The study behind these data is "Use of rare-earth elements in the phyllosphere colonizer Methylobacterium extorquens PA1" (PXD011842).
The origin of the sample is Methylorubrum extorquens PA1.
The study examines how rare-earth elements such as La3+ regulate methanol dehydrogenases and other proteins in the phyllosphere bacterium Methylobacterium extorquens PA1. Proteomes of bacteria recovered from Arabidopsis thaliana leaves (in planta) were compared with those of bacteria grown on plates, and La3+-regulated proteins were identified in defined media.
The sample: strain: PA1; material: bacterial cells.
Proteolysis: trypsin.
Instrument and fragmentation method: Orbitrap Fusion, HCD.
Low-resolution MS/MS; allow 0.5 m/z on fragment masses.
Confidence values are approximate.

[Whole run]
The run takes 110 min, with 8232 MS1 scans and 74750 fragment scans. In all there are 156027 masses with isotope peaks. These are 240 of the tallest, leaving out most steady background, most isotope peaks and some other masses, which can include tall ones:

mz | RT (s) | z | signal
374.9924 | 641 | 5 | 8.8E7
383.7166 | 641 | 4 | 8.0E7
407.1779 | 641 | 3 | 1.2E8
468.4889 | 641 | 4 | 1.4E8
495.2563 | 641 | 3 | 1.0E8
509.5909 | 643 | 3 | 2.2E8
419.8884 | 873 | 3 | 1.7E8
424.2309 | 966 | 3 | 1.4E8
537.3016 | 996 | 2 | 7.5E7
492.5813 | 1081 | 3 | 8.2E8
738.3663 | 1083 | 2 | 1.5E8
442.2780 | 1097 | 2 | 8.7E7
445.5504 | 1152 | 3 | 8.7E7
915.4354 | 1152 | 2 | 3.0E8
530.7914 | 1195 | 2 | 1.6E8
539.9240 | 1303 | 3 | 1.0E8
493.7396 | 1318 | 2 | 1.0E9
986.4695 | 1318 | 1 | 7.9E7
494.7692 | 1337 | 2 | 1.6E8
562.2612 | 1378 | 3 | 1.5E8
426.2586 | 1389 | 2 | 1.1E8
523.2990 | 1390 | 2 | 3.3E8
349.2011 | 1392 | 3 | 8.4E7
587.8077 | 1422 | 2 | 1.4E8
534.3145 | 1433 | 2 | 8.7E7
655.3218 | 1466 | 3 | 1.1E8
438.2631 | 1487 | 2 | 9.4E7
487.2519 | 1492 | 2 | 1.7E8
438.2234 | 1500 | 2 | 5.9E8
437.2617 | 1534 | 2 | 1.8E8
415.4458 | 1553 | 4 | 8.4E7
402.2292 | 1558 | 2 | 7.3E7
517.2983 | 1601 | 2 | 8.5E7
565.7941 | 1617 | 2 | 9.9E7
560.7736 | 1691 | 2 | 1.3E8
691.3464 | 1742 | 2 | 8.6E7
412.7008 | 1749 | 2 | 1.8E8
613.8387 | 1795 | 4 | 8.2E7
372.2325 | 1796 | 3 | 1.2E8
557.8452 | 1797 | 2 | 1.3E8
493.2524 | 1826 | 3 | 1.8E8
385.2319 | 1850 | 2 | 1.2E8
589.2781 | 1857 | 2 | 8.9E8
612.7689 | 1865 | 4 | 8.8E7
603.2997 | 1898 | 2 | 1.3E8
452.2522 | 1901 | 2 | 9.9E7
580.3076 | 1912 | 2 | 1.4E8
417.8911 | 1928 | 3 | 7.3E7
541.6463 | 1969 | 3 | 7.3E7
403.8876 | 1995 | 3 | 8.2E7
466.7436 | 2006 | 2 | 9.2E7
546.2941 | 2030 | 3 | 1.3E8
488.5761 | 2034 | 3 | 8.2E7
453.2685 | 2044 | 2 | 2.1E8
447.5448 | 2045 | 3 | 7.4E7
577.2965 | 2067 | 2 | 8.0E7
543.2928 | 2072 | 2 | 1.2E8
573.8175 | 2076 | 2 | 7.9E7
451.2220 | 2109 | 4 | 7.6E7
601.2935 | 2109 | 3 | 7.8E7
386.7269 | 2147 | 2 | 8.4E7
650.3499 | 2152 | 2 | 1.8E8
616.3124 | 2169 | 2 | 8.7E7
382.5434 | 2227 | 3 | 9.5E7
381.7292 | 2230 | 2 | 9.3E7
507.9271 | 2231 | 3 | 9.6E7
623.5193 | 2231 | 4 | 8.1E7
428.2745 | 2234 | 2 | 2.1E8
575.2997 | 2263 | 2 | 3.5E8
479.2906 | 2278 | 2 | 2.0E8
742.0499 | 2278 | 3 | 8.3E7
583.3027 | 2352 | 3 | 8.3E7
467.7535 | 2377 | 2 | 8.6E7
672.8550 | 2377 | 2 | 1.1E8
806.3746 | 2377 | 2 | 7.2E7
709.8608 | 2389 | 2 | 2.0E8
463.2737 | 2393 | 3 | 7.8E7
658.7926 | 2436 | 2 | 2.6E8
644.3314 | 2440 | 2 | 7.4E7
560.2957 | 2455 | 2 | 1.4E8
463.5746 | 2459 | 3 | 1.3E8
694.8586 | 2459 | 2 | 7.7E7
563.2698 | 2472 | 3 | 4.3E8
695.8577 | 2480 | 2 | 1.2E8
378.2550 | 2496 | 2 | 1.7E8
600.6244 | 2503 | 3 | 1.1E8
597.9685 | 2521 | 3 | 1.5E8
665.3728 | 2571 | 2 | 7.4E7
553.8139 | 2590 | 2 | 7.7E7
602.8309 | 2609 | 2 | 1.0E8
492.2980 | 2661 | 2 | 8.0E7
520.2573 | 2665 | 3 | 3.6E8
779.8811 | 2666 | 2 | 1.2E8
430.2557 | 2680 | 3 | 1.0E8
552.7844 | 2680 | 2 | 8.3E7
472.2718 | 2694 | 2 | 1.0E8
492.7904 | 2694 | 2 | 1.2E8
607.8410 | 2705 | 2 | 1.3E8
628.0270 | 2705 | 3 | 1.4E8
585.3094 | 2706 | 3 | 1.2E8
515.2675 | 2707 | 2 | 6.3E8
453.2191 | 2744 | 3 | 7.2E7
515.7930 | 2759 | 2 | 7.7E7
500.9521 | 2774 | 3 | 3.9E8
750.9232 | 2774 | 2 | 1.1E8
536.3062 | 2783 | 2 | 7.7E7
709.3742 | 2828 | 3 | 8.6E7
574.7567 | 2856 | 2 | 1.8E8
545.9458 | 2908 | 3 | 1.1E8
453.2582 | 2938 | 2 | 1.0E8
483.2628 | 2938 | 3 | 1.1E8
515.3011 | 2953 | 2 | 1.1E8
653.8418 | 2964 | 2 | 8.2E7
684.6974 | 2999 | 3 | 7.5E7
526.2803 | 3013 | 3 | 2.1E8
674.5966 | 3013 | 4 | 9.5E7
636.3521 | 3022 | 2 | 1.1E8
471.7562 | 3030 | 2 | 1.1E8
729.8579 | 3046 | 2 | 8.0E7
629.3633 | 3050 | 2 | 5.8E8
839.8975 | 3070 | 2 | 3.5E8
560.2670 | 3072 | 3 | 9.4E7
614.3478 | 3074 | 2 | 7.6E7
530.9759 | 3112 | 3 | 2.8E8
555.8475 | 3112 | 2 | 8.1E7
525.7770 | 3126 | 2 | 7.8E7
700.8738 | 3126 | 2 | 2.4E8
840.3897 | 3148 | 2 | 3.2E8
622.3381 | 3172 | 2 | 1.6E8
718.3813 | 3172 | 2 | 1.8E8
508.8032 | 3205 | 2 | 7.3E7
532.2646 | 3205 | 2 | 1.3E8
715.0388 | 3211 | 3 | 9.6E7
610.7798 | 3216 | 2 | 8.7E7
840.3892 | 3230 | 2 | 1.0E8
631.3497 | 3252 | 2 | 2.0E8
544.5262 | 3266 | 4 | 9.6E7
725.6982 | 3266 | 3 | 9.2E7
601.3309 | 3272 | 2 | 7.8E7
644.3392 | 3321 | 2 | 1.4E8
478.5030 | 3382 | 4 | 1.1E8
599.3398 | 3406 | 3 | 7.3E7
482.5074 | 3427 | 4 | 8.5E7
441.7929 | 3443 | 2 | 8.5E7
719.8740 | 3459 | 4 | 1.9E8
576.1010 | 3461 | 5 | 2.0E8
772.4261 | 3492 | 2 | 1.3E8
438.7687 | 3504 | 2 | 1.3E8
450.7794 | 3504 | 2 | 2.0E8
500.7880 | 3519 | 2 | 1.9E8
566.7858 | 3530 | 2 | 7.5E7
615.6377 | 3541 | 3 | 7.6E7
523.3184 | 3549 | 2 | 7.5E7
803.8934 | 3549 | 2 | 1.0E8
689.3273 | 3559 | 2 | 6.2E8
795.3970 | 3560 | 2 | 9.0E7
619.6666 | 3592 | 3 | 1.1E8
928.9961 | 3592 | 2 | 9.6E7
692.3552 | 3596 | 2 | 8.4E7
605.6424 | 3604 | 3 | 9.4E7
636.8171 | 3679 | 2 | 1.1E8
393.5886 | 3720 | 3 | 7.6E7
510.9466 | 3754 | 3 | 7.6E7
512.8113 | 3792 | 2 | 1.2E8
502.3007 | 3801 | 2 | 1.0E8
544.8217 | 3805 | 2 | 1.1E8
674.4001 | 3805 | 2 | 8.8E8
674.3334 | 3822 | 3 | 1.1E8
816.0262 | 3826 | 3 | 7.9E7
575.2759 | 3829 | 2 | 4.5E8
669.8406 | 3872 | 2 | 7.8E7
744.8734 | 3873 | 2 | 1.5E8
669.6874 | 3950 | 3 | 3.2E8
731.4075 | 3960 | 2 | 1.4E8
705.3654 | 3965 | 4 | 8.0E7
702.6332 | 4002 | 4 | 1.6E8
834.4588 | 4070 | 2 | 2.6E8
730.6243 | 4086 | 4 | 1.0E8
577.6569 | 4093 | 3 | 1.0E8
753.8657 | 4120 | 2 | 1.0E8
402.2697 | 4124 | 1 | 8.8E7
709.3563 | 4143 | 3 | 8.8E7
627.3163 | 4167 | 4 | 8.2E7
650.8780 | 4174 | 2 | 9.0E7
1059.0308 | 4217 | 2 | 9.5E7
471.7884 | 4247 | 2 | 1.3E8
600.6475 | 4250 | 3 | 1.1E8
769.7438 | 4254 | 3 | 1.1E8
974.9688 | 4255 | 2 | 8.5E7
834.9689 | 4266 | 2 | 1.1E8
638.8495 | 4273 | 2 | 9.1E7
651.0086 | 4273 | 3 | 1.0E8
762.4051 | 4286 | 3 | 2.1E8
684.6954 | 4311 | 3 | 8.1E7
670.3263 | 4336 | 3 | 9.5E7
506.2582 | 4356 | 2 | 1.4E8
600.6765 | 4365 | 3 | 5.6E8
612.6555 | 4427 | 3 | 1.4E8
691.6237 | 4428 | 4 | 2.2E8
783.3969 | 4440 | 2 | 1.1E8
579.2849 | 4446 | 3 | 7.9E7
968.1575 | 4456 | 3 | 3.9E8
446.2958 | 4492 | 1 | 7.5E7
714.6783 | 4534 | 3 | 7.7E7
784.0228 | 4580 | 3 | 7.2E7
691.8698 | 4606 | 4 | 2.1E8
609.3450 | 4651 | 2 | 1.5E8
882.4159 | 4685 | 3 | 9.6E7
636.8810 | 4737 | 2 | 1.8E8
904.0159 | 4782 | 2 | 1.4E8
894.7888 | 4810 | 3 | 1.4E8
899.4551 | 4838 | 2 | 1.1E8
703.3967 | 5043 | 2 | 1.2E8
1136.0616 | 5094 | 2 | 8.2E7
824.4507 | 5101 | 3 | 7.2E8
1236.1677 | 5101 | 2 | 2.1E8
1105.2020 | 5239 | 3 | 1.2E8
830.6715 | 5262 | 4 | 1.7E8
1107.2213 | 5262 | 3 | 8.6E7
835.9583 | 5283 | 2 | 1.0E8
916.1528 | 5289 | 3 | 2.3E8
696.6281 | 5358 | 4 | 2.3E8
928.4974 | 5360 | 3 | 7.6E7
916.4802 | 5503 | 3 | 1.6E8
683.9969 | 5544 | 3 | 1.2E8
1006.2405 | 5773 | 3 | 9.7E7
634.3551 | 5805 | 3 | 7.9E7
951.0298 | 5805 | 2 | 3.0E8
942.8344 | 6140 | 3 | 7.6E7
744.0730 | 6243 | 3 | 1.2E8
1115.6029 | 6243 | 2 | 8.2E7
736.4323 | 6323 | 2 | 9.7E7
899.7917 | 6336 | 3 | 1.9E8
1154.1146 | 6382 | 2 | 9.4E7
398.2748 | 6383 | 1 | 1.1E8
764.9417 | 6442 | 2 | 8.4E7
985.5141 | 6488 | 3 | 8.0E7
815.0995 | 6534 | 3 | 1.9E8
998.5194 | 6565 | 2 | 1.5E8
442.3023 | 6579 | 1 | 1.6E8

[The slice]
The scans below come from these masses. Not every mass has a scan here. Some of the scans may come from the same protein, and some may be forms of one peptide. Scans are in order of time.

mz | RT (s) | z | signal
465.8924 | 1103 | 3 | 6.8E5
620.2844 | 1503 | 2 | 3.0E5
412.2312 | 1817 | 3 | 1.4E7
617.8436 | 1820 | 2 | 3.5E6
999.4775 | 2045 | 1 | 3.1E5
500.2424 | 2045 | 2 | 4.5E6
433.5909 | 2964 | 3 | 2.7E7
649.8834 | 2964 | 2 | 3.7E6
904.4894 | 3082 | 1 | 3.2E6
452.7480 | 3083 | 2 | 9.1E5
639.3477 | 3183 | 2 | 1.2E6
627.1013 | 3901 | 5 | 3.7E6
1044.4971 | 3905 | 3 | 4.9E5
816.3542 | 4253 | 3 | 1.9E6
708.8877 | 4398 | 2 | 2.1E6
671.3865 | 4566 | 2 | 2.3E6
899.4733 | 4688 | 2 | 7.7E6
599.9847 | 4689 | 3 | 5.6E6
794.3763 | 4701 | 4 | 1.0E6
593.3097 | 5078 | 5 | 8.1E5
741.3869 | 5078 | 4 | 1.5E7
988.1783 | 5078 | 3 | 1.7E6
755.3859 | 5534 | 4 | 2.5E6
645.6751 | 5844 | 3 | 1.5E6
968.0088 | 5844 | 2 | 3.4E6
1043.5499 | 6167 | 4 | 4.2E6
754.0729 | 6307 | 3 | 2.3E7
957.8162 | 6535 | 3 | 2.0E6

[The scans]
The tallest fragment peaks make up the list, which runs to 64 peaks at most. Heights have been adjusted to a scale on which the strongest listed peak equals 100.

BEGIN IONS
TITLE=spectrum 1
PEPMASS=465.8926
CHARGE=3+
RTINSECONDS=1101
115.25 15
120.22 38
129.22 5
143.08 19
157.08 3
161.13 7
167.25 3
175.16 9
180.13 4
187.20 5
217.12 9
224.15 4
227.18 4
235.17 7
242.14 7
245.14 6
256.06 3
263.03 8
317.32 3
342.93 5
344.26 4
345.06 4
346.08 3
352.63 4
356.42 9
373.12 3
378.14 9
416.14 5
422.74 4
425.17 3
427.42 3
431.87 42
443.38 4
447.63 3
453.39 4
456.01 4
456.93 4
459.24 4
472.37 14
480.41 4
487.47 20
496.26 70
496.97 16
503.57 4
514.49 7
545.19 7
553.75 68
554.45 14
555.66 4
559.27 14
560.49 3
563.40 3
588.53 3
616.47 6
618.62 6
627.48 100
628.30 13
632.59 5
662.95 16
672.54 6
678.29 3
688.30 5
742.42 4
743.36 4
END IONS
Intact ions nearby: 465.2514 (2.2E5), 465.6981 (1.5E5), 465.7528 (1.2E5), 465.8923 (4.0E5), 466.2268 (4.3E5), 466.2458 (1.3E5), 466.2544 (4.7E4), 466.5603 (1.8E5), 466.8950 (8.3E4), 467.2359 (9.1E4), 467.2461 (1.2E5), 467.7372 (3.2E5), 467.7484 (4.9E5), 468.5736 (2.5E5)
Fragment assignments: 175.16 (y1); 459.24 (y4); 431.87 (y9^2); 496.26 (y10^2); 553.75 (y11^2); 627.48 (y12^2); 662.95 (y13^2); 143.08 (b2); 487.47 (y10-H2O^2); 115.25 (a2); 120.22 (F immonium)
Peptide: AAFDEGTASSAGRR
Chance of being right: 99%
Other possibilities: none
Source protein: Cysteine rich repeat protein (KEC54_19150, A0A1P8QR79, Methylorubrum extorquens)

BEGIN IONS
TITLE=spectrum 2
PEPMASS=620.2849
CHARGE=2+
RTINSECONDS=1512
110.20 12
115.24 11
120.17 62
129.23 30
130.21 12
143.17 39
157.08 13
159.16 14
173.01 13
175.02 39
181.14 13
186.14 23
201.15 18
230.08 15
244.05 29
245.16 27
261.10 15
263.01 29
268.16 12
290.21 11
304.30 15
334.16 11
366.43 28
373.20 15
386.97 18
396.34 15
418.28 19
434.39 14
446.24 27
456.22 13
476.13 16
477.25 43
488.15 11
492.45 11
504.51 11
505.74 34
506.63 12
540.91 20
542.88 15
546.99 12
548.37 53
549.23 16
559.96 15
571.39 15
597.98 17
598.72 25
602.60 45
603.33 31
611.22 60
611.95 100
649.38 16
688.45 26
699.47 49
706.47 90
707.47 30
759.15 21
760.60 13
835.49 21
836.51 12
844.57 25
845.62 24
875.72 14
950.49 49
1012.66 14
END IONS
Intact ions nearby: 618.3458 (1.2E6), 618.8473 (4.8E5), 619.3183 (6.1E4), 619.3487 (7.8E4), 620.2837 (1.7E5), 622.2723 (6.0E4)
Against scan 1, the neutral mass is about 156.10 Da lighter. The peaks in common include that scan's b2 and y1. Shifted by that mass, divided by the ion's charge: scan 1's y10^2 to 418.28 (y9^2 here).
Fragment assignments: 175.02 (y1); 477.25 (y5); 548.37 (y6); 649.38 (y7); 706.47 (y8); 835.49 (y9); 418.28 (y9^2); 950.49 (y10); 143.17 (b2); 290.21 (b3); 157.08 (y1-H2O); 688.45 (y8-H2O); 115.24 (a2); 611.22 (prec-H2O^2); 120.17 (F immonium); 549.23 (y6 M+1); 707.47 (y8 M+1); 836.51 (y9 M+1)
Peptide: AAFDEGTASSAGR
Chance of being right: 99%
Other possibilities: none
Source protein: Cysteine rich repeat protein (KEC54_19150, A0A1P8QR79, Methylorubrum extorquens)

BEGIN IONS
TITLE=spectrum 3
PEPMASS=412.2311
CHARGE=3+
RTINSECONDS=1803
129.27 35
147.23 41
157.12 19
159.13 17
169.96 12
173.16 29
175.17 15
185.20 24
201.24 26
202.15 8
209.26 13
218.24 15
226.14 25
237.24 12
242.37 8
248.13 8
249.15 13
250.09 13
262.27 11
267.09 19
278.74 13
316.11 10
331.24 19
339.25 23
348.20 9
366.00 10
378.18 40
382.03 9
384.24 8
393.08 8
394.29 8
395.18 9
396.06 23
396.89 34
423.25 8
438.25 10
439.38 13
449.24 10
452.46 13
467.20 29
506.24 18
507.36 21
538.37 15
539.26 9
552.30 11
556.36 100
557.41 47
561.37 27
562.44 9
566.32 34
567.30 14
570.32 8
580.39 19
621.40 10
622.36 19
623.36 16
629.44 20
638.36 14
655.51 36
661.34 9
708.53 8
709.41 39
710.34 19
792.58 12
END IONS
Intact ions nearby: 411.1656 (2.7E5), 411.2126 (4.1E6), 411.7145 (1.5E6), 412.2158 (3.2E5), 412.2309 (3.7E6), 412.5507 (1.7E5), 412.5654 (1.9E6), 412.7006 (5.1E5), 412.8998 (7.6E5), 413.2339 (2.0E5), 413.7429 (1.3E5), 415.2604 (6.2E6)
Fragment assignments: 147.23 (y1); 218.24 (y2); 556.36 (y5); 278.74 (y5^2); 655.51 (y6); 792.58 (y7); 396.89 (y7^2); 561.37 (y10^2); 185.20 (b2); 580.39 (b5); 129.27 (y1-H2O); 201.24 (y2-NH3); 331.24 (y3 or b6-H2O^2); 557.41 (y5 M+1)
Peptide: IAEEHVPQLAK
Chance of being right: 99%
Other possibilities: none
Source protein: MaoC family dehydratase (KEC54_21300, A0AAX3WCD1, Methylorubrum extorquens)

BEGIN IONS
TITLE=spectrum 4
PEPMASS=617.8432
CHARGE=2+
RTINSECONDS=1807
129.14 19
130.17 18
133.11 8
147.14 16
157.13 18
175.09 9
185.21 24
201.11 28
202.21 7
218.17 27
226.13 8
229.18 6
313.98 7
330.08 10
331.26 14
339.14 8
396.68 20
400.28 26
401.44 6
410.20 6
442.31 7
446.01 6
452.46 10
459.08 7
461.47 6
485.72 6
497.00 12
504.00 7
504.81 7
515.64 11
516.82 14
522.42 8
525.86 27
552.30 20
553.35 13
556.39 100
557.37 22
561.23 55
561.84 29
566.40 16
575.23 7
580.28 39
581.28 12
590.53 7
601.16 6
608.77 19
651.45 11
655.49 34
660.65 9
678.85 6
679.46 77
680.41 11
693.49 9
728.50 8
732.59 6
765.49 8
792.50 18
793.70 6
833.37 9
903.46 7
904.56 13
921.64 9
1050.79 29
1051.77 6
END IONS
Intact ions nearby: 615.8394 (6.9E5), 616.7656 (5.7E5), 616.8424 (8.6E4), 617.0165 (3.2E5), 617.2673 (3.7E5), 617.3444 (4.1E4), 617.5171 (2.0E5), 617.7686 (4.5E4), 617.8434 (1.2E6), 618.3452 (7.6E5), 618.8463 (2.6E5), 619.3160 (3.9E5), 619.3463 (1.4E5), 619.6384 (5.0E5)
The same neutral mass as scan 3, at another charge and at about the same time. Recurring here: that scan's b2, b5, y1, y2, y5, y6, y7 and y10^2.
Fragment assignments: 147.14 (y1); 218.17 (y2); 331.26 (y3); 556.39 (y5); 655.49 (y6); 792.50 (y7); 921.64 (y8); 461.47 (y8^2); 525.86 (y9^2); 561.23 (y10^2); 185.21 (b2); 580.28 (b5); 679.46 (b6); 129.14 (y1-H2O); 442.31 (y4-NH3); 903.46 (y8-H2O); 157.13 (a2); 552.30 (a5 or y10-H2O^2); 904.56 (b8 or y8-NH3); 608.77 (prec-H2O^2); 557.37 (y5 M+1); 581.28 (b5 M+1); 680.41 (b6 M+1)
Peptide: IAEEHVPQLAK
Chance of being right: 99%
Other possibilities: none
Source protein: MaoC family dehydratase (KEC54_21300, A0AAX3WCD1, Methylorubrum extorquens)

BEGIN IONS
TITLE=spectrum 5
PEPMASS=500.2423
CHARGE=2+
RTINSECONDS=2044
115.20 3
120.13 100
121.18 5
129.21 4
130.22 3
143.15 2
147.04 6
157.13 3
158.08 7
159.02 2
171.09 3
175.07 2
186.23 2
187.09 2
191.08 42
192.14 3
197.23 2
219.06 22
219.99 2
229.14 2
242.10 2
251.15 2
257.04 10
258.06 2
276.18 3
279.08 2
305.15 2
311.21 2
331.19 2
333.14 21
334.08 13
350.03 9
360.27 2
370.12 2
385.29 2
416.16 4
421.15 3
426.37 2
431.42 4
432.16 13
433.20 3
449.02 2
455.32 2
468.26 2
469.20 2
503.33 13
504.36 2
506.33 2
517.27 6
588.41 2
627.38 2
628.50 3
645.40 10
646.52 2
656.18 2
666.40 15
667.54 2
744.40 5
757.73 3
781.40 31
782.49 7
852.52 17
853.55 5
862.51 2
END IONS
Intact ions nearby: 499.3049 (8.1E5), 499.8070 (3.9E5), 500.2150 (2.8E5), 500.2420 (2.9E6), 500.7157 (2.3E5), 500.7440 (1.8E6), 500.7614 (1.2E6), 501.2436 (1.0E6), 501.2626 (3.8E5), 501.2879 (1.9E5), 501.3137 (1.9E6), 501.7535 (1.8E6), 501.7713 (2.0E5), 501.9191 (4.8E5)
Fragment assignments: 147.04 (y1); 276.18 (y2); 333.14 (y3); 432.16 (y4); 503.33 (y5); 666.40 (y6); 781.40 (y7); 852.52 (y8); 219.06 (b2); 191.08 (a2); 469.20 (a4); 433.20 (y4 M+1); 504.36 (y5 M+1); 667.54 (y6 M+1); 782.49 (y7 M+1)
Peptide: FADYAVGEK
Chance of being right: 99%
Other possibilities: none
Source protein: MaoC family dehydratase (KEC54_21300, A0AAX3WCD1, Methylorubrum extorquens)

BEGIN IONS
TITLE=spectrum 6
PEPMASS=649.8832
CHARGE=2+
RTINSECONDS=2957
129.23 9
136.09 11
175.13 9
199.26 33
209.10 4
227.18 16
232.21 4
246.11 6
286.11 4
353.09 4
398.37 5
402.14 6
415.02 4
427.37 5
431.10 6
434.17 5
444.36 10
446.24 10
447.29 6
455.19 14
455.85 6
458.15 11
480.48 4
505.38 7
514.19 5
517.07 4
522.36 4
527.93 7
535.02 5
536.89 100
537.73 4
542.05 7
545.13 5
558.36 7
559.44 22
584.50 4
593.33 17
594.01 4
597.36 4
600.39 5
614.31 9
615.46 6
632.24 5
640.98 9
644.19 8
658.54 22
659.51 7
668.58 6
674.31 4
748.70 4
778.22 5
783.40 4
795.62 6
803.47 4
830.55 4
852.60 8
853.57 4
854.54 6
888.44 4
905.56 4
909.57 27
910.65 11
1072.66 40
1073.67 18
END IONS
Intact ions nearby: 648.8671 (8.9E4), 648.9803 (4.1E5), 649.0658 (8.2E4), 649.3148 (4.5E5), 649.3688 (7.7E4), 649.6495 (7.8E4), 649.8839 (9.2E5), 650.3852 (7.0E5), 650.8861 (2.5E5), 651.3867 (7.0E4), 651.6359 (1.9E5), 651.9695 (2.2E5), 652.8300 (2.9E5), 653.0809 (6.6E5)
Fragment assignments: 175.13 (y1); 246.11 (y2); 446.24 (y4); 559.44 (y5); 658.54 (y6); 795.62 (y7); 398.37 (y7^2); 852.60 (y8); 909.57 (y9); 455.19 (y9^2); 1072.66 (y10); 536.89 (y10^2); 593.33 (y11^2); 227.18 (b2); 209.10 (b2-H2O); 199.26 (a2); 640.98 (prec-H2O^2); 136.09 (Y immonium); 659.51 (y6 M+1); 910.65 (y9 M+1); 1073.67 (y10 M+1)
Peptide: LIYGGHVISLAR
Chance of being right: 99%
Other possibilities: none
Source protein: MaoC family dehydratase (KEC54_21300, A0AAX3WCD1, Methylorubrum extorquens)

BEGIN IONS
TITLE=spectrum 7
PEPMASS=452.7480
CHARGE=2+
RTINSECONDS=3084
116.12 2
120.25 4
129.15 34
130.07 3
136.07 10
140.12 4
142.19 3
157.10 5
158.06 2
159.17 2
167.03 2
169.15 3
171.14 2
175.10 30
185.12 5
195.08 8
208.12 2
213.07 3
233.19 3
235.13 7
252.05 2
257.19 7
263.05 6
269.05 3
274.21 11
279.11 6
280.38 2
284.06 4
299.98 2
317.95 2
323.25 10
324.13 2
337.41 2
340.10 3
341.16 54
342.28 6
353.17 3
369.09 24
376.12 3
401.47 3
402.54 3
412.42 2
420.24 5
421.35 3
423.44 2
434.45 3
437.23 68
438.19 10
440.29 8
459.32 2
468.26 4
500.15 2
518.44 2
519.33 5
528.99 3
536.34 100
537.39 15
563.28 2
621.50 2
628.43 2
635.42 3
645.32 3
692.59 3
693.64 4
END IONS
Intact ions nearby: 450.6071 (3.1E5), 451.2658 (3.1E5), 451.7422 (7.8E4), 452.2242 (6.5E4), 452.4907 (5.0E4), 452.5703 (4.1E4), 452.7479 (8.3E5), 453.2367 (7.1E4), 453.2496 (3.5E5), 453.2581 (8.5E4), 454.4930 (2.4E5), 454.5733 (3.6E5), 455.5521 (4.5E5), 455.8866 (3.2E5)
Fragment assignments: 175.10 (y1); 274.21 (y2); 437.23 (y3); 536.34 (y4); 635.42 (y5); 213.07 (b2); 369.09 (b4); 468.26 (b5); 157.10 (y1-H2O); 257.19 (y2-NH3); 420.24 (y3-NH3); 519.33 (y4-NH3); 195.08 (b2-H2O); 252.05 (b3-H2O); 185.12 (a2); 341.16 (a4); 136.07 (Y immonium); 438.19 (y3 M+1); 537.39 (y4 M+1)
Peptide: [Gln->pyro-Glu]-QTGVVYVR
Chance of being right: 99%
Other possibilities: none
Source protein: MaoC family dehydratase (KEC54_21300, A0AAX3WCD1, Methylorubrum extorquens)

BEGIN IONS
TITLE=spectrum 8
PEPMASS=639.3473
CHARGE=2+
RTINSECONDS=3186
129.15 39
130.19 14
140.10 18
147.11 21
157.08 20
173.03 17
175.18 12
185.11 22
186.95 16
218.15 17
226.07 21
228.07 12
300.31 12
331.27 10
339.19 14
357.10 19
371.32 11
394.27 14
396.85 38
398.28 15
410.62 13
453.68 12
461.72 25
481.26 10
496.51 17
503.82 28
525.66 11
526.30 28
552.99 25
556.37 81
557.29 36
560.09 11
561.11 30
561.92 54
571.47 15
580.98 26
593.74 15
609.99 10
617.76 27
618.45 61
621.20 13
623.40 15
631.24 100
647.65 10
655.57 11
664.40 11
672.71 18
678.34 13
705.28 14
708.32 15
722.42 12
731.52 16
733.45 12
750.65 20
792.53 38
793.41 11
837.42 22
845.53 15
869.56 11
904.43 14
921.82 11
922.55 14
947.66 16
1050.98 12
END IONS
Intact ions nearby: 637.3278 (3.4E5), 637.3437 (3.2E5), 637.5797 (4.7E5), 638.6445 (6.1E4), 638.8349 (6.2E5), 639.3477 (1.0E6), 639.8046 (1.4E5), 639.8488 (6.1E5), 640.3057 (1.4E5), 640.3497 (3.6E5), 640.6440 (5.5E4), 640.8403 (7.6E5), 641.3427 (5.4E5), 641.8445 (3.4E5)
Compared with scan 4, this peptide measures about 43.01 Da heavier. Recurring here: that scan's y1, y2, y3, y5, y7 and y10^2. Shifted by that mass: that scan's b2 to 228.07, b5 to 623.40, b6 to 722.42.
Fragment assignments: 147.11 (y1); 218.15 (y2); 331.27 (y3); 556.37 (y5); 792.53 (y7); 396.85 (y7^2); 561.11 (y10^2); 157.08 (b1); 228.07 (b2); 357.10 (b3); 623.40 (b5); 722.42 (b6); 339.19 (b3-H2O); 129.15 (a1); 631.24 (prec-NH3^2); 557.29 (y5 M+1); 793.41 (y7 M+1)
Peptide: [Carbamyl]-IAEEHVPQLAK
Chance of being right: 75%
Other possibilities: something else (prob. 25%)
Source protein: MaoC family dehydratase (KEC54_21300, A0AAX3WCD1, Methylorubrum extorquens), if the peptide is right

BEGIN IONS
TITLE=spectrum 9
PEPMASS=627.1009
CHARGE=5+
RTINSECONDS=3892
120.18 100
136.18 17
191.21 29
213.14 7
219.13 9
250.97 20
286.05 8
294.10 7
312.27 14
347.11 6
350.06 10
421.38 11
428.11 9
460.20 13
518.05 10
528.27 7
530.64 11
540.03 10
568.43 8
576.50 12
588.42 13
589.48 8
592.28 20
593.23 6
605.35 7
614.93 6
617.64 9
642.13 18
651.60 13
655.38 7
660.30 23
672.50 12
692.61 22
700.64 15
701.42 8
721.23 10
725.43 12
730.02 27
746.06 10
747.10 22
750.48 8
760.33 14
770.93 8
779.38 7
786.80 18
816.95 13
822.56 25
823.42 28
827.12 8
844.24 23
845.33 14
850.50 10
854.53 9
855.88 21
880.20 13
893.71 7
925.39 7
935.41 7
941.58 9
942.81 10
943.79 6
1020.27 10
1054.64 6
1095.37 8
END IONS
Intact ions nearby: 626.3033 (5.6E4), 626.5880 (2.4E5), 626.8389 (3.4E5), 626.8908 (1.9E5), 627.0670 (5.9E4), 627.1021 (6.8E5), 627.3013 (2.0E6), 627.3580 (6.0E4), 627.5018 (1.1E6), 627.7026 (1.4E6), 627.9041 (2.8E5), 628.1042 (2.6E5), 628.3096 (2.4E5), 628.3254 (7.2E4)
Fragment assignments: 347.11 (y3); 460.20 (y4); 588.42 (y5); 725.43 (y6); 854.53 (y7); 1054.64 (y9); 592.28 (y10^2); 692.61 (y12^2); 786.80 (y14^2); 844.24 (y15^2); 893.71 (y16^2); 822.56 (y22^3); 219.13 (b2); 568.43 (b5); 605.35 (b11^2); 191.21 (a2); 760.33 (b21^3 or y20^3); 120.18 (F immonium); 136.18 (Y immonium)
Peptide: FADYAVGEKIDHVDGMTVEEAEHQIATR
Chance of being right: 99%
Other possibilities: none
Source protein: MaoC family dehydratase (KEC54_21300, A0AAX3WCD1, Methylorubrum extorquens)

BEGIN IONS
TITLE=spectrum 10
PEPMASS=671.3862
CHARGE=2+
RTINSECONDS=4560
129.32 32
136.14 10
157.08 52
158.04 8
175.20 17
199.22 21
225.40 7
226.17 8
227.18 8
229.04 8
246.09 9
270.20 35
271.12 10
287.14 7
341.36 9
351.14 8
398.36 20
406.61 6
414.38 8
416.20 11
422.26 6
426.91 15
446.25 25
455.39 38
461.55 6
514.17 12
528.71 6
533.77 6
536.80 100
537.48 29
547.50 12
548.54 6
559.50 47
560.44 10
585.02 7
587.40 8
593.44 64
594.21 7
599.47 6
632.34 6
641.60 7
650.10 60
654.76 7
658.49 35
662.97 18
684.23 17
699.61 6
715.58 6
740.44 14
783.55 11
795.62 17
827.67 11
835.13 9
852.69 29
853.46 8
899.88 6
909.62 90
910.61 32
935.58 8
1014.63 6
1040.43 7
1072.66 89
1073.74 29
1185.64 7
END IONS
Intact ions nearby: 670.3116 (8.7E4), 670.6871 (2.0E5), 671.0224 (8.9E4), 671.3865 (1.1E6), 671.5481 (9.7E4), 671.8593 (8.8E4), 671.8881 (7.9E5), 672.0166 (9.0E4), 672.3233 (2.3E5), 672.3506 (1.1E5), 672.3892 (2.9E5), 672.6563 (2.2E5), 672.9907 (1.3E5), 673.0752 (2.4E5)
Relative to scan 6, the neutral mass is about 43.01 Da heavier. The peaks in common include that scan's y7, y7^2, y8, y9, y9^2, y10, y10^2 and y11^2. Moved by the same mass: that scan's b2 to 270.20.
Fragment assignments: 175.20 (y1); 246.09 (y2); 446.25 (y4); 559.50 (y5); 658.49 (y6); 795.62 (y7); 398.36 (y7^2); 852.69 (y8); 426.91 (y8^2); 909.62 (y9); 455.39 (y9^2); 1072.66 (y10); 536.80 (y10^2); 1185.64 (y11); 593.44 (y11^2); 157.08 (b1); 270.20 (b2); 547.50 (b5); 684.23 (b6); 783.55 (b7); 341.36 (y3-H2O); 641.60 (y6-NH3); 129.32 (a1); 136.14 (Y immonium); 560.44 (y5 M+1); 910.61 (y9 M+1); 1073.74 (y10 M+1)
Peptide: [Carbamyl]-LIYGGHVISLAR
Chance of being right: 90%
Other possibilities: none
Source protein: MaoC family dehydratase (KEC54_21300, A0AAX3WCD1, Methylorubrum extorquens)

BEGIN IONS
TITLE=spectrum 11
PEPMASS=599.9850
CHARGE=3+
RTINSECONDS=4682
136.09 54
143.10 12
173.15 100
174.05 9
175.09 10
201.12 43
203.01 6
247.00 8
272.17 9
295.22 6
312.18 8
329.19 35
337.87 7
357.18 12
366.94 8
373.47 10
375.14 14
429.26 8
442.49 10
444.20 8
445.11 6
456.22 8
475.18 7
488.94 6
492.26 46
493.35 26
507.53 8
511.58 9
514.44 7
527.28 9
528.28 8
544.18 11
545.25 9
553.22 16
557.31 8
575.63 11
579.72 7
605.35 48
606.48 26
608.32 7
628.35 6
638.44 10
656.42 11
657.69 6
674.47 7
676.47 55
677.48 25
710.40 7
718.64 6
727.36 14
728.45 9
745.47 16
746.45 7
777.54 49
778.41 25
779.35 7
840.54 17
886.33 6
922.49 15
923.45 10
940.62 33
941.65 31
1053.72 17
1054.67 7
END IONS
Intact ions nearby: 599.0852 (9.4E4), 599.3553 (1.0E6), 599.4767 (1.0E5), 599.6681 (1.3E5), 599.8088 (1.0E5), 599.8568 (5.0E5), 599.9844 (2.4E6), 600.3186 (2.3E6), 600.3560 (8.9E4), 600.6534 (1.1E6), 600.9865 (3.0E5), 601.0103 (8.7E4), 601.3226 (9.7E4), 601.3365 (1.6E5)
Fragment assignments: 175.09 (y1); 272.17 (y2); 329.19 (y3); 492.26 (y4); 247.00 (y4^2); 605.35 (y5); 676.47 (y6); 777.54 (y7); 940.62 (y8); 1053.72 (y9); 527.28 (y9^2); 201.12 (b2); 674.47 (b7); 745.47 (b8); 373.47 (b8^2); 511.58 (b10^2); 312.18 (y3-NH3); 557.31 (b6-H2O); 656.42 (b7-H2O); 173.15 (a2); 136.09 (Y immonium); 677.48 (y6 M+1); 746.45 (b8 M+1); 778.41 (y7 M+1); 1054.67 (y9 M+1)
Peptide: TVTTGDVALYTALYGPR
Chance of being right: 99%
Other possibilities: none
Source protein: MaoC family dehydratase (KEC54_21300, A0AAX3WCD1, Methylorubrum extorquens)

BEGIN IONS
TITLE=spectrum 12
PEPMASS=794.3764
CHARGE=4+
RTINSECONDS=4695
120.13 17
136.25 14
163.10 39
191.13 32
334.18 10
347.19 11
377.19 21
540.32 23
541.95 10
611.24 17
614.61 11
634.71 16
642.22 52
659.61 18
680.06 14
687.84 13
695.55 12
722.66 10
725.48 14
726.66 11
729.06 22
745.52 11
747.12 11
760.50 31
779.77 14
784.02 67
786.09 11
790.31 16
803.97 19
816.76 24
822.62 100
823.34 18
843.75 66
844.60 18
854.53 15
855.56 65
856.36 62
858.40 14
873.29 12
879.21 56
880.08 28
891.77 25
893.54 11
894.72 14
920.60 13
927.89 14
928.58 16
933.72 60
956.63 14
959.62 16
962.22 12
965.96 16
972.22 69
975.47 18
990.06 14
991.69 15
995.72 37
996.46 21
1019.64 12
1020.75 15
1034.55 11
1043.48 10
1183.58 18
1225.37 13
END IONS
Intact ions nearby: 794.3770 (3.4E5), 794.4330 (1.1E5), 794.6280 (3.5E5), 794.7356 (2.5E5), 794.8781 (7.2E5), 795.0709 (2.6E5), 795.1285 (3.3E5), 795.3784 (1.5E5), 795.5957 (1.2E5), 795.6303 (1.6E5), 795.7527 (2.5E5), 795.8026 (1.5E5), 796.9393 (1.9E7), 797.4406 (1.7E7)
Relative to scan 9, this peptide measures about 43.01 Da heavier. Shared peaks include scan 9's y3, y6, y7, y15^2 and y16^2. Shifted by that mass: that scan's b5 to 611.24.
Fragment assignments: 347.19 (y3); 725.48 (y6); 854.53 (y7); 1183.58 (y10); 843.75 (y15^2); 893.54 (y16^2); 962.22 (y17^2); 1019.64 (y18^2); 760.50 (y20^3); 855.56 (y23^3); 879.21 (y24^3); 933.72 (y25^3); 972.22 (y26^3); 995.72 (y27^3); 191.13 (b1); 377.19 (b3); 540.32 (b4); 611.24 (b5); 695.55 (b12^2); 163.10 (a1); 996.46 (b18^2 or a9); 790.31 (prec-H2O^4); 120.13 (F immonium); 136.25 (Y immonium)
Peptide: [Carbamyl]-FADYAVGEKIDHVDGMTVEEAEHQIATR
Chance of being right: 85%
Other possibilities: something else (prob. 15%)
Source protein: MaoC family dehydratase (KEC54_21300, A0AAX3WCD1, Methylorubrum extorquens)

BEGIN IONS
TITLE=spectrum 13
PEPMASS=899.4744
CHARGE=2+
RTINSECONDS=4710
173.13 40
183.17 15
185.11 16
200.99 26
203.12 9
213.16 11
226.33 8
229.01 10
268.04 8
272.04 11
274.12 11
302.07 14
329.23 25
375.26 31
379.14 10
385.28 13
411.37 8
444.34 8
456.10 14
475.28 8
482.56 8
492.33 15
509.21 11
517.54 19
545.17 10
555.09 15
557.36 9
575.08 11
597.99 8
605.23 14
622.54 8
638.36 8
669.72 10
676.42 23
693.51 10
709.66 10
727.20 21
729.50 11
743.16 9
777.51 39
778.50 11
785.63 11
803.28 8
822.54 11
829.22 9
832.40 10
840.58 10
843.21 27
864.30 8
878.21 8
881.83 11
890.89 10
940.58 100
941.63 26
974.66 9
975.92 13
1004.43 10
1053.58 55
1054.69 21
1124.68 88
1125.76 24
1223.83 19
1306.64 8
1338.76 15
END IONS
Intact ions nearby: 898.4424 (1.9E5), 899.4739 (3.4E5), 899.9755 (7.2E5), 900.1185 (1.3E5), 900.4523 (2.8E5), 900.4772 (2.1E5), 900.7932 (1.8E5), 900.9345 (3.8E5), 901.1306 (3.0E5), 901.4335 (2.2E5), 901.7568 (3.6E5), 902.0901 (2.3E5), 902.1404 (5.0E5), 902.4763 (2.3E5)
The same neutral mass as scan 11, at another charge and at about the same time. Shared peaks include scan 11's y3, y4, y6, y7, y8 and y9.
Fragment assignments: 329.23 (y3); 492.33 (y4); 676.42 (y6); 777.51 (y7); 940.58 (y8); 1053.58 (y9); 1124.68 (y10); 1223.83 (y11); 1338.76 (y12); 302.07 (b3); 1306.64 (b13); 475.28 (y4-NH3); 183.17 (b2-H2O); 385.28 (b4-H2O); 557.36 (b6-H2O); 173.13 (a2); 375.26 (a4); 778.50 (y7 M+1); 941.63 (y8 M+1); 1054.69 (y9 M+1); 1125.76 (y10 M+1)
Peptide: TVTTGDVALYTALYGPR
Chance of being right: 99%
Other possibilities: none
Source protein: MaoC family dehydratase (KEC54_21300, A0AAX3WCD1, Methylorubrum extorquens)

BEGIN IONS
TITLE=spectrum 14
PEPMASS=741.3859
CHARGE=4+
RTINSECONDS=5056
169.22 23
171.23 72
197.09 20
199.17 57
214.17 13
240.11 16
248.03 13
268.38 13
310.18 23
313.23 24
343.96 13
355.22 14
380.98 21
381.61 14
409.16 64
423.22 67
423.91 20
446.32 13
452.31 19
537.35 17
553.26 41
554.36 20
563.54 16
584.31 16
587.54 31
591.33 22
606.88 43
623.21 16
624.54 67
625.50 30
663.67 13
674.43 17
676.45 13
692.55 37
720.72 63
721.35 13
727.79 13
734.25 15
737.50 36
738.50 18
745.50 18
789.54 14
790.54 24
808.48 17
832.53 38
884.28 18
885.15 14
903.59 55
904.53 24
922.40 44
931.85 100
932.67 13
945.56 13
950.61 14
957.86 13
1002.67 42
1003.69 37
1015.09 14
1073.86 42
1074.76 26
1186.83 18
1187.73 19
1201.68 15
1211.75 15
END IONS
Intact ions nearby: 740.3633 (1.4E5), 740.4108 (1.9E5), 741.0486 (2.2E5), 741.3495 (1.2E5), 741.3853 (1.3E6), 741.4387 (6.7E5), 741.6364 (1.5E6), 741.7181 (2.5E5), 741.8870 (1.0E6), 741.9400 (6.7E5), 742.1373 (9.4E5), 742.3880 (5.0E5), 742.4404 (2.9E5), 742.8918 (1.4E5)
Fragment assignments: 409.16 (y3); 553.26 (y5); 624.54 (y6); 737.50 (y7); 808.48 (y8); 922.40 (y9); 720.72 (y14^2); 931.85 (y18^2); 884.28 (y26^3); 199.17 (b2); 313.23 (b3); 790.54 (y8-H2O); 171.23 (a2); 554.36 (y5 M+1); 625.50 (y6 M+1); 738.50 (y7 M+1)
Peptide: VVNPADLAHALPPLDPAAYDNALAGSPHR
Chance of being right: 90%
Other possibilities: none
Source protein: MaoC family dehydratase (KEC54_21300, A0AAX3WCD1, Methylorubrum extorquens)

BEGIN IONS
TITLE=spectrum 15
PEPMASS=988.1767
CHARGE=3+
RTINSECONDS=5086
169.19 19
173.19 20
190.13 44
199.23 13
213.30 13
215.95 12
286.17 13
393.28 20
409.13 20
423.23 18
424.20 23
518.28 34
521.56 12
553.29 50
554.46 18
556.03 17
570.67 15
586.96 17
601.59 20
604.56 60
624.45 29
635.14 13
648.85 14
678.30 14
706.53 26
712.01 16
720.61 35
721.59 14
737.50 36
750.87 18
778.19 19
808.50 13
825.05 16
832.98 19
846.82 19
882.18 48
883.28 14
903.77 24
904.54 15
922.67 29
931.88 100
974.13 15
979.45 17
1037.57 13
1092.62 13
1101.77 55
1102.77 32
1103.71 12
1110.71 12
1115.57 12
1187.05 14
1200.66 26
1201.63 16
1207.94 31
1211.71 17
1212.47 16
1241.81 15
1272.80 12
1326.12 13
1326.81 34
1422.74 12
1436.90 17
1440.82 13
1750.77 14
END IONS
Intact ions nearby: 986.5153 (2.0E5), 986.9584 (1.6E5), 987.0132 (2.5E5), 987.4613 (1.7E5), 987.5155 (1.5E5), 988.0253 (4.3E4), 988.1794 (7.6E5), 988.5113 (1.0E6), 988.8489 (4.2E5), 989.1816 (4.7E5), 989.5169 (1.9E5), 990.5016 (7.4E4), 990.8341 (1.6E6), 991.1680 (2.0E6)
The same neutral mass as scan 14, in a different charge state. The peaks in common include that scan's b2, y3, y5, y6, y7, y8, y14^2 and y18^2.
Fragment assignments: 409.13 (y3); 553.29 (y5); 624.45 (y6); 737.50 (y7); 808.50 (y8); 1037.57 (y10); 1200.66 (y11); 720.61 (y14^2); 778.19 (y15^2); 931.88 (y18^2); 1241.81 (y24^2); 199.23 (b2); 1101.77 (b11); 846.82 (b17^2); 882.18 (b18^2); 393.28 (b4-NH3); 1326.12 (y26^2 or b27^2); 554.46 (y5 M+1); 1102.77 (b11 M+1); 1201.63 (y11 M+1)
Peptide: VVNPADLAHALPPLDPAAYDNALAGSPHR
Chance of being right: 99%
Other possibilities: none
Source protein: MaoC family dehydratase (KEC54_21300, A0AAX3WCD1, Methylorubrum extorquens)

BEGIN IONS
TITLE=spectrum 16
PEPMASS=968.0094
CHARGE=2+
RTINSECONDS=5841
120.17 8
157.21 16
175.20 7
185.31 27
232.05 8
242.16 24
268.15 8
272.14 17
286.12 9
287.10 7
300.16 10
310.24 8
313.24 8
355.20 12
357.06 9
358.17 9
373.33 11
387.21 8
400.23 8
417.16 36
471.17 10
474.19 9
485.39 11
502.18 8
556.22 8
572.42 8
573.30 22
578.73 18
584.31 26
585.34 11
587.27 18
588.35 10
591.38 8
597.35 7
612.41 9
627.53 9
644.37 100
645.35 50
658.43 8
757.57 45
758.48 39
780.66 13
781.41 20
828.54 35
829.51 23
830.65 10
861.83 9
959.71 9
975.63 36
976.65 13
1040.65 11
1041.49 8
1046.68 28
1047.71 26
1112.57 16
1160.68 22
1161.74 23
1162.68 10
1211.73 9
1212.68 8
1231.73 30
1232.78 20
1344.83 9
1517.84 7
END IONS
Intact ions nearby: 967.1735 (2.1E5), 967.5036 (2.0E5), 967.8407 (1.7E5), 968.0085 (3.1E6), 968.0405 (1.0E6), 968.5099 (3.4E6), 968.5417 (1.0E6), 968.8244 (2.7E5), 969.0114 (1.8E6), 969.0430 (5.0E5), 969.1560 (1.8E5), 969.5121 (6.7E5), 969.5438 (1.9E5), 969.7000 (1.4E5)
Fragment assignments: 175.20 (y1); 232.05 (y2); 417.16 (y4); 587.27 (y6); 644.37 (y7); 757.57 (y8); 828.54 (y9); 975.63 (y10); 1046.68 (y11); 1160.68 (y12); 1231.73 (y13); 1344.83 (y14); 185.31 (b2); 272.14 (b3); 591.38 (b6); 286.12 (y3-NH3); 400.23 (y4-NH3); 573.30 (b6-H2O); 157.21 (a2 or y1-H2O); 120.17 (F immonium); 645.35 (y7 M+1); 829.51 (y9 M+1); 976.65 (y10 M+1); 1232.78 (y13 M+1)
Peptide: ALSFN[Deamidated]GLANAFAIGGINAGR
Chance of being right: 95%
Other possibilities: none
Source protein: MaoC family dehydratase (KEC54_21300, A0AAX3WCD1, Methylorubrum extorquens)

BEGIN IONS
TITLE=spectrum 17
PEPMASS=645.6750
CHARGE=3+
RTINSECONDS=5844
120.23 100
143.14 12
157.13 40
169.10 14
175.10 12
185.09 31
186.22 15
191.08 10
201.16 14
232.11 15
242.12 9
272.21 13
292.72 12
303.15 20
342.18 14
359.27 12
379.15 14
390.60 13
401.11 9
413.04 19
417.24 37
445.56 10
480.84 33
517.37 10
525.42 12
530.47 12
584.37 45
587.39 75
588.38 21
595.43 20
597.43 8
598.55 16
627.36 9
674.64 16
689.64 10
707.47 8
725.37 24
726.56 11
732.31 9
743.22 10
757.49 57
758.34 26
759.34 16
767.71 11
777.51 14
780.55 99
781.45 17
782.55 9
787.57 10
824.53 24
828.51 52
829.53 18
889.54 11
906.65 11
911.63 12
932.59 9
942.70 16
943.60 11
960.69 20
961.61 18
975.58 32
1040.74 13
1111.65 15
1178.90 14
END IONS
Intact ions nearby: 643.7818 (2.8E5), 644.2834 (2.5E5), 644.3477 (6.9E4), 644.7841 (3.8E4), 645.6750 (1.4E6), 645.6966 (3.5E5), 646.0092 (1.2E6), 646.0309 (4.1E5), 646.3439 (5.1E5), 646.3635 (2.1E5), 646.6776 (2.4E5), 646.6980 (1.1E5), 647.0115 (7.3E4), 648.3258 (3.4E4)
The same neutral mass as scan 16, at another charge and at about the same time. The peaks in common include scan 16's b3, y1, y2, y4, y6, y8, y9 and y10.
Fragment assignments: 175.10 (y1); 232.11 (y2); 303.15 (y3); 417.24 (y4); 530.47 (y5); 587.39 (y6); 757.49 (y8); 828.51 (y9); 975.58 (y10); 932.59 (y19^2); 185.09 (b2); 272.21 (b3); 889.54 (b9); 480.84 (b10^2); 627.36 (y7-NH3); 157.13 (a2 or y1-H2O); 120.23 (F immonium); 588.38 (y6 M+1); 758.34 (y8 M+1); 829.53 (y9 M+1)
Peptide: ALSFN[Deamidated]GLANAFAIGGINAGR
Chance of being right: 90%
Other possibilities: none
Source protein: MaoC family dehydratase (KEC54_21300, A0AAX3WCD1, Methylorubrum extorquens)

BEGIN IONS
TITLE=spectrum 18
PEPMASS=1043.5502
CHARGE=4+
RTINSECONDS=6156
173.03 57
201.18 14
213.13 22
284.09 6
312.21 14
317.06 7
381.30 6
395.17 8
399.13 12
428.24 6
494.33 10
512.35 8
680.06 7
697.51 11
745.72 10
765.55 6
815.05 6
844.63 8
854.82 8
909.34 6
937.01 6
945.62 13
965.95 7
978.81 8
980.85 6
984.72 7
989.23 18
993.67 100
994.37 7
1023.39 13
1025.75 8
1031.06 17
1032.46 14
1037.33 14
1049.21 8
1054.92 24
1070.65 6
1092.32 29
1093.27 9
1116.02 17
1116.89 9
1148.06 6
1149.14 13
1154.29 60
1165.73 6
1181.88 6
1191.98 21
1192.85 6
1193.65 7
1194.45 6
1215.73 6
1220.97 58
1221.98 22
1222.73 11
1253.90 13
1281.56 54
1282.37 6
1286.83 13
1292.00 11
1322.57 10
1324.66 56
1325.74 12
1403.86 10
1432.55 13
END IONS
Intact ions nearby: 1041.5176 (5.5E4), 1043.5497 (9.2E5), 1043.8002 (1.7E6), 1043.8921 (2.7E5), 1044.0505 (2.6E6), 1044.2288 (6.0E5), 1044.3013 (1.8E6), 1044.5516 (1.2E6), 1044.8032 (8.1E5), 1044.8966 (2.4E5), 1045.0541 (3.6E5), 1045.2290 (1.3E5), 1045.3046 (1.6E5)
Fragment assignments: 317.06 (y3); 844.63 (y8); 945.62 (y9); 1032.46 (y10); 765.55 (y15^2); 1023.39 (y19^2); 1193.65 (y22^2); 1286.83 (y24^2); 1322.57 (y25^2); 1403.86 (y26^2); 1031.06 (y29^3); 1116.02 (y32^3); 1154.29 (y33^3); 1191.98 (y34^3); 1220.97 (y35^3); 1253.90 (y36^3); 1292.00 (y37^3); 1324.66 (y38^3); 201.18 (b2); 395.17 (b4-H2O); 494.33 (b5-H2O); 173.03 (a2); 512.35 (b5 or y5-NH3); 1054.92 (b21-H2O^2 or y30^3); 1432.55 (y27^2 or y14)
Peptide: TVPDVSLNALANLGYAEGGFHRPVYPGETLSTVSEVIGLK
Chance of being right: 99%
Other possibilities: none
Source protein: MaoC family dehydratase (KEC54_21300, A0AAX3WCD1, Methylorubrum extorquens)

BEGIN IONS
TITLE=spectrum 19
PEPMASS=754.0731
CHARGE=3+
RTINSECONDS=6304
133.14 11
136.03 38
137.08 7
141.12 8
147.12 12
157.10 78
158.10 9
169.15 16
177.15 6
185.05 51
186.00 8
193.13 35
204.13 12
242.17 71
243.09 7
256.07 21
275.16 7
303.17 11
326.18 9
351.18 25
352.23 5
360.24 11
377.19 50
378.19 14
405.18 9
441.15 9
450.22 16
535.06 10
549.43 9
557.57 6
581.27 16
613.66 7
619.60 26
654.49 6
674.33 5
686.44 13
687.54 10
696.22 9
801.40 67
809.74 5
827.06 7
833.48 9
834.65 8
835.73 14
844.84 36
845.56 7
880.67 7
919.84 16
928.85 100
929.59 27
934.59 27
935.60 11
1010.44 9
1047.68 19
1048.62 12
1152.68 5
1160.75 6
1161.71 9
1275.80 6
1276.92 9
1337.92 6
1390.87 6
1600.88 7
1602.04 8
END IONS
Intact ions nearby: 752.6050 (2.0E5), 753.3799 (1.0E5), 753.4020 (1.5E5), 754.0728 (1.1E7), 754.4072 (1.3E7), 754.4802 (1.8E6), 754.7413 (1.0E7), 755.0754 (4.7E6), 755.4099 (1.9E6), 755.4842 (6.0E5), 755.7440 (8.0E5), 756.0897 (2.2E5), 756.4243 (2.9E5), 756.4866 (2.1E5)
Fragment assignments: 147.12 (y1); 204.13 (y2); 351.18 (y3); 450.22 (y4); 549.43 (y5); 275.16 (y5^2); 686.44 (y6); 833.48 (y7); 934.59 (y8); 1047.68 (y9); 1160.75 (y10); 1275.80 (y11); 1390.87 (y12); 696.22 (y12^2); 1600.88 (y14); 801.40 (y14^2); 844.84 (y15^2); 928.85 (y17^2); 619.60 (y17^3); 1010.44 (y18^2); 185.05 (b2); 242.17 (b3); 405.18 (b4); 157.10 (a2); 377.19 (a4); 136.03 (Y immonium); 352.23 (y3 M+1); 935.60 (y8 M+1); 1048.62 (y9 M+1)
Peptide: AIGYPASPLDDLLTFHVVFGK
Chance of being right: 99%
Other possibilities: none
Source protein: MaoC family dehydratase (KEC54_21300, A0AAX3WCD1, Methylorubrum extorquens)

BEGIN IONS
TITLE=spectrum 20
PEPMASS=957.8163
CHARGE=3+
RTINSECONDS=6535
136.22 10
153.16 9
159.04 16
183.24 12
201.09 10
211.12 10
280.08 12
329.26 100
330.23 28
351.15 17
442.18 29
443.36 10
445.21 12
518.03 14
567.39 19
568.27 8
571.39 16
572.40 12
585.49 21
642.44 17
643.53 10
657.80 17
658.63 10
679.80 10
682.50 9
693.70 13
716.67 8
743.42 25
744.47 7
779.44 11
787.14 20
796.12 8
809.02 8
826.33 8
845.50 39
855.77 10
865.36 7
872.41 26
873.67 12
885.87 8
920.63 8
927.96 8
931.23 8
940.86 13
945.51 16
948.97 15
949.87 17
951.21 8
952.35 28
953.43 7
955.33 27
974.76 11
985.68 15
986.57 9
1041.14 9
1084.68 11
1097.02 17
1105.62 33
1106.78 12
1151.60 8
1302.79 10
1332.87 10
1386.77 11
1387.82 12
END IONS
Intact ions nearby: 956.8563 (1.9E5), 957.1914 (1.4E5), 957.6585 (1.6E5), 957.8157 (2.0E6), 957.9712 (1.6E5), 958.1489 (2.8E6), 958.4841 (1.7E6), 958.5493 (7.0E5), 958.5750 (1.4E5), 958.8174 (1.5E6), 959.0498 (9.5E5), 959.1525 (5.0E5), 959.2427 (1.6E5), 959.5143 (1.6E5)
Fragment assignments: 329.26 (y3); 442.18 (y4); 571.39 (y5); 642.44 (y6); 743.42 (y7); 872.41 (y8); 985.68 (y9); 1084.68 (y10); 280.08 (b2); 351.15 (b3); 1151.60 (b11); 657.80 (b12^2); 693.70 (b13^2); 153.16 (a1); 779.44 (b7 or y14^2); 136.22 (Y immonium); 159.04 (W immonium); 443.36 (y4 M+1); 744.47 (y7 M+1); 986.57 (y9 M+1)
Peptide: [Carbamyl]-HVAPLFAGDTVYAWSEVLETAELPGR
Chance of being right: 70%
Other possibilities: something else (prob. 30%)
Source protein: MaoC family dehydratase (KEC54_21300, A0AAX3WCD1, Methylorubrum extorquens), if the peptide is right

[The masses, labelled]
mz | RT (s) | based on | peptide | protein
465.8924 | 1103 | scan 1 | AAFDEGTASSAGRR | Cysteine rich repeat protein (A0A1P8QR79)
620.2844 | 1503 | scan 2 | AAFDEGTASSAGR | Cysteine rich repeat protein (A0A1P8QR79)
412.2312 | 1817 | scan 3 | IAEEHVPQLAK | MaoC family dehydratase (A0AAX3WCD1)
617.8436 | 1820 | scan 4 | IAEEHVPQLAK | MaoC family dehydratase (A0AAX3WCD1)
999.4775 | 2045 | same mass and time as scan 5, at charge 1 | FADYAVGEK | MaoC family dehydratase (A0AAX3WCD1)
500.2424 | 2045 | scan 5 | FADYAVGEK | MaoC family dehydratase (A0AAX3WCD1)
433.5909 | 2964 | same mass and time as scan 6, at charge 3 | LIYGGHVISLAR | MaoC family dehydratase (A0AAX3WCD1)
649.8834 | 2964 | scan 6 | LIYGGHVISLAR | MaoC family dehydratase (A0AAX3WCD1)
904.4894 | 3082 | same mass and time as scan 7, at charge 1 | [Gln->pyro-Glu]-QTGVVYVR | MaoC family dehydratase (A0AAX3WCD1)
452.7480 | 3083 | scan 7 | [Gln->pyro-Glu]-QTGVVYVR | MaoC family dehydratase (A0AAX3WCD1)
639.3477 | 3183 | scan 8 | [Carbamyl]-IAEEHVPQLAK (uncertain) | MaoC family dehydratase (A0AAX3WCD1), if the peptide is right
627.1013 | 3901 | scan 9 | FADYAVGEKIDHVDGMTVEEAEHQIATR | MaoC family dehydratase (A0AAX3WCD1)
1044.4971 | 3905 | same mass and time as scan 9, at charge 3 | FADYAVGEKIDHVDGMTVEEAEHQIATR | MaoC family dehydratase (A0AAX3WCD1)
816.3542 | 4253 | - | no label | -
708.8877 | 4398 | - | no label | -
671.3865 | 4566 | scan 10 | [Carbamyl]-LIYGGHVISLAR | MaoC family dehydratase (A0AAX3WCD1)
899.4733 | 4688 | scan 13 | TVTTGDVALYTALYGPR | MaoC family dehydratase (A0AAX3WCD1)
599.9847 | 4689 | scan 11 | TVTTGDVALYTALYGPR | MaoC family dehydratase (A0AAX3WCD1)
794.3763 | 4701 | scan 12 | [Carbamyl]-FADYAVGEKIDHVDGMTVEEAEHQIATR | MaoC family dehydratase (A0AAX3WCD1)
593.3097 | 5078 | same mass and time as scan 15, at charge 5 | VVNPADLAHALPPLDPAAYDNALAGSPHR | MaoC family dehydratase (A0AAX3WCD1)
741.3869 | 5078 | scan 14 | VVNPADLAHALPPLDPAAYDNALAGSPHR | MaoC family dehydratase (A0AAX3WCD1)
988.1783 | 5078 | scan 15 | VVNPADLAHALPPLDPAAYDNALAGSPHR | MaoC family dehydratase (A0AAX3WCD1)
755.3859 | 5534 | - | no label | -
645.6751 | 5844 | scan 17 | ALSFN[Deamidated]GLANAFAIGGINAGR | MaoC family dehydratase (A0AAX3WCD1)
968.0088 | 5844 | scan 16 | ALSFN[Deamidated]GLANAFAIGGINAGR | MaoC family dehydratase (A0AAX3WCD1)
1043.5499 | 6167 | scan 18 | TVPDVSLNALANLGYAEGGFHRPVYPGETLSTVSEVIGLK | MaoC family dehydratase (A0AAX3WCD1)
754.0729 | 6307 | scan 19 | AIGYPASPLDDLLTFHVVFGK | MaoC family dehydratase (A0AAX3WCD1)
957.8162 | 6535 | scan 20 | [Carbamyl]-HVAPLFAGDTVYAWSEVLETAELPGR (uncertain) | MaoC family dehydratase (A0AAX3WCD1), if the peptide is right

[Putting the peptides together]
- Scans 1 and 2: 2 peptides of Cysteine rich repeat protein (KEC54_19150, A0A1P8QR79, Methylorubrum extorquens). These scans cover residues 69-82 of its 87 residues.
- Scans 3, 4, 5, 6, 7, 9, 10, 11, 12, 13, 14, 15, 16, 17, 18 and 19: 10 peptides of MaoC family dehydratase (KEC54_21300, A0AAX3WCD1, Methylorubrum extorquens). These scans cover residues 25-41, 53-113, 119-126, 155-222 and 246-277 of its 348 residues. Scans 8 and 20 may belong here too.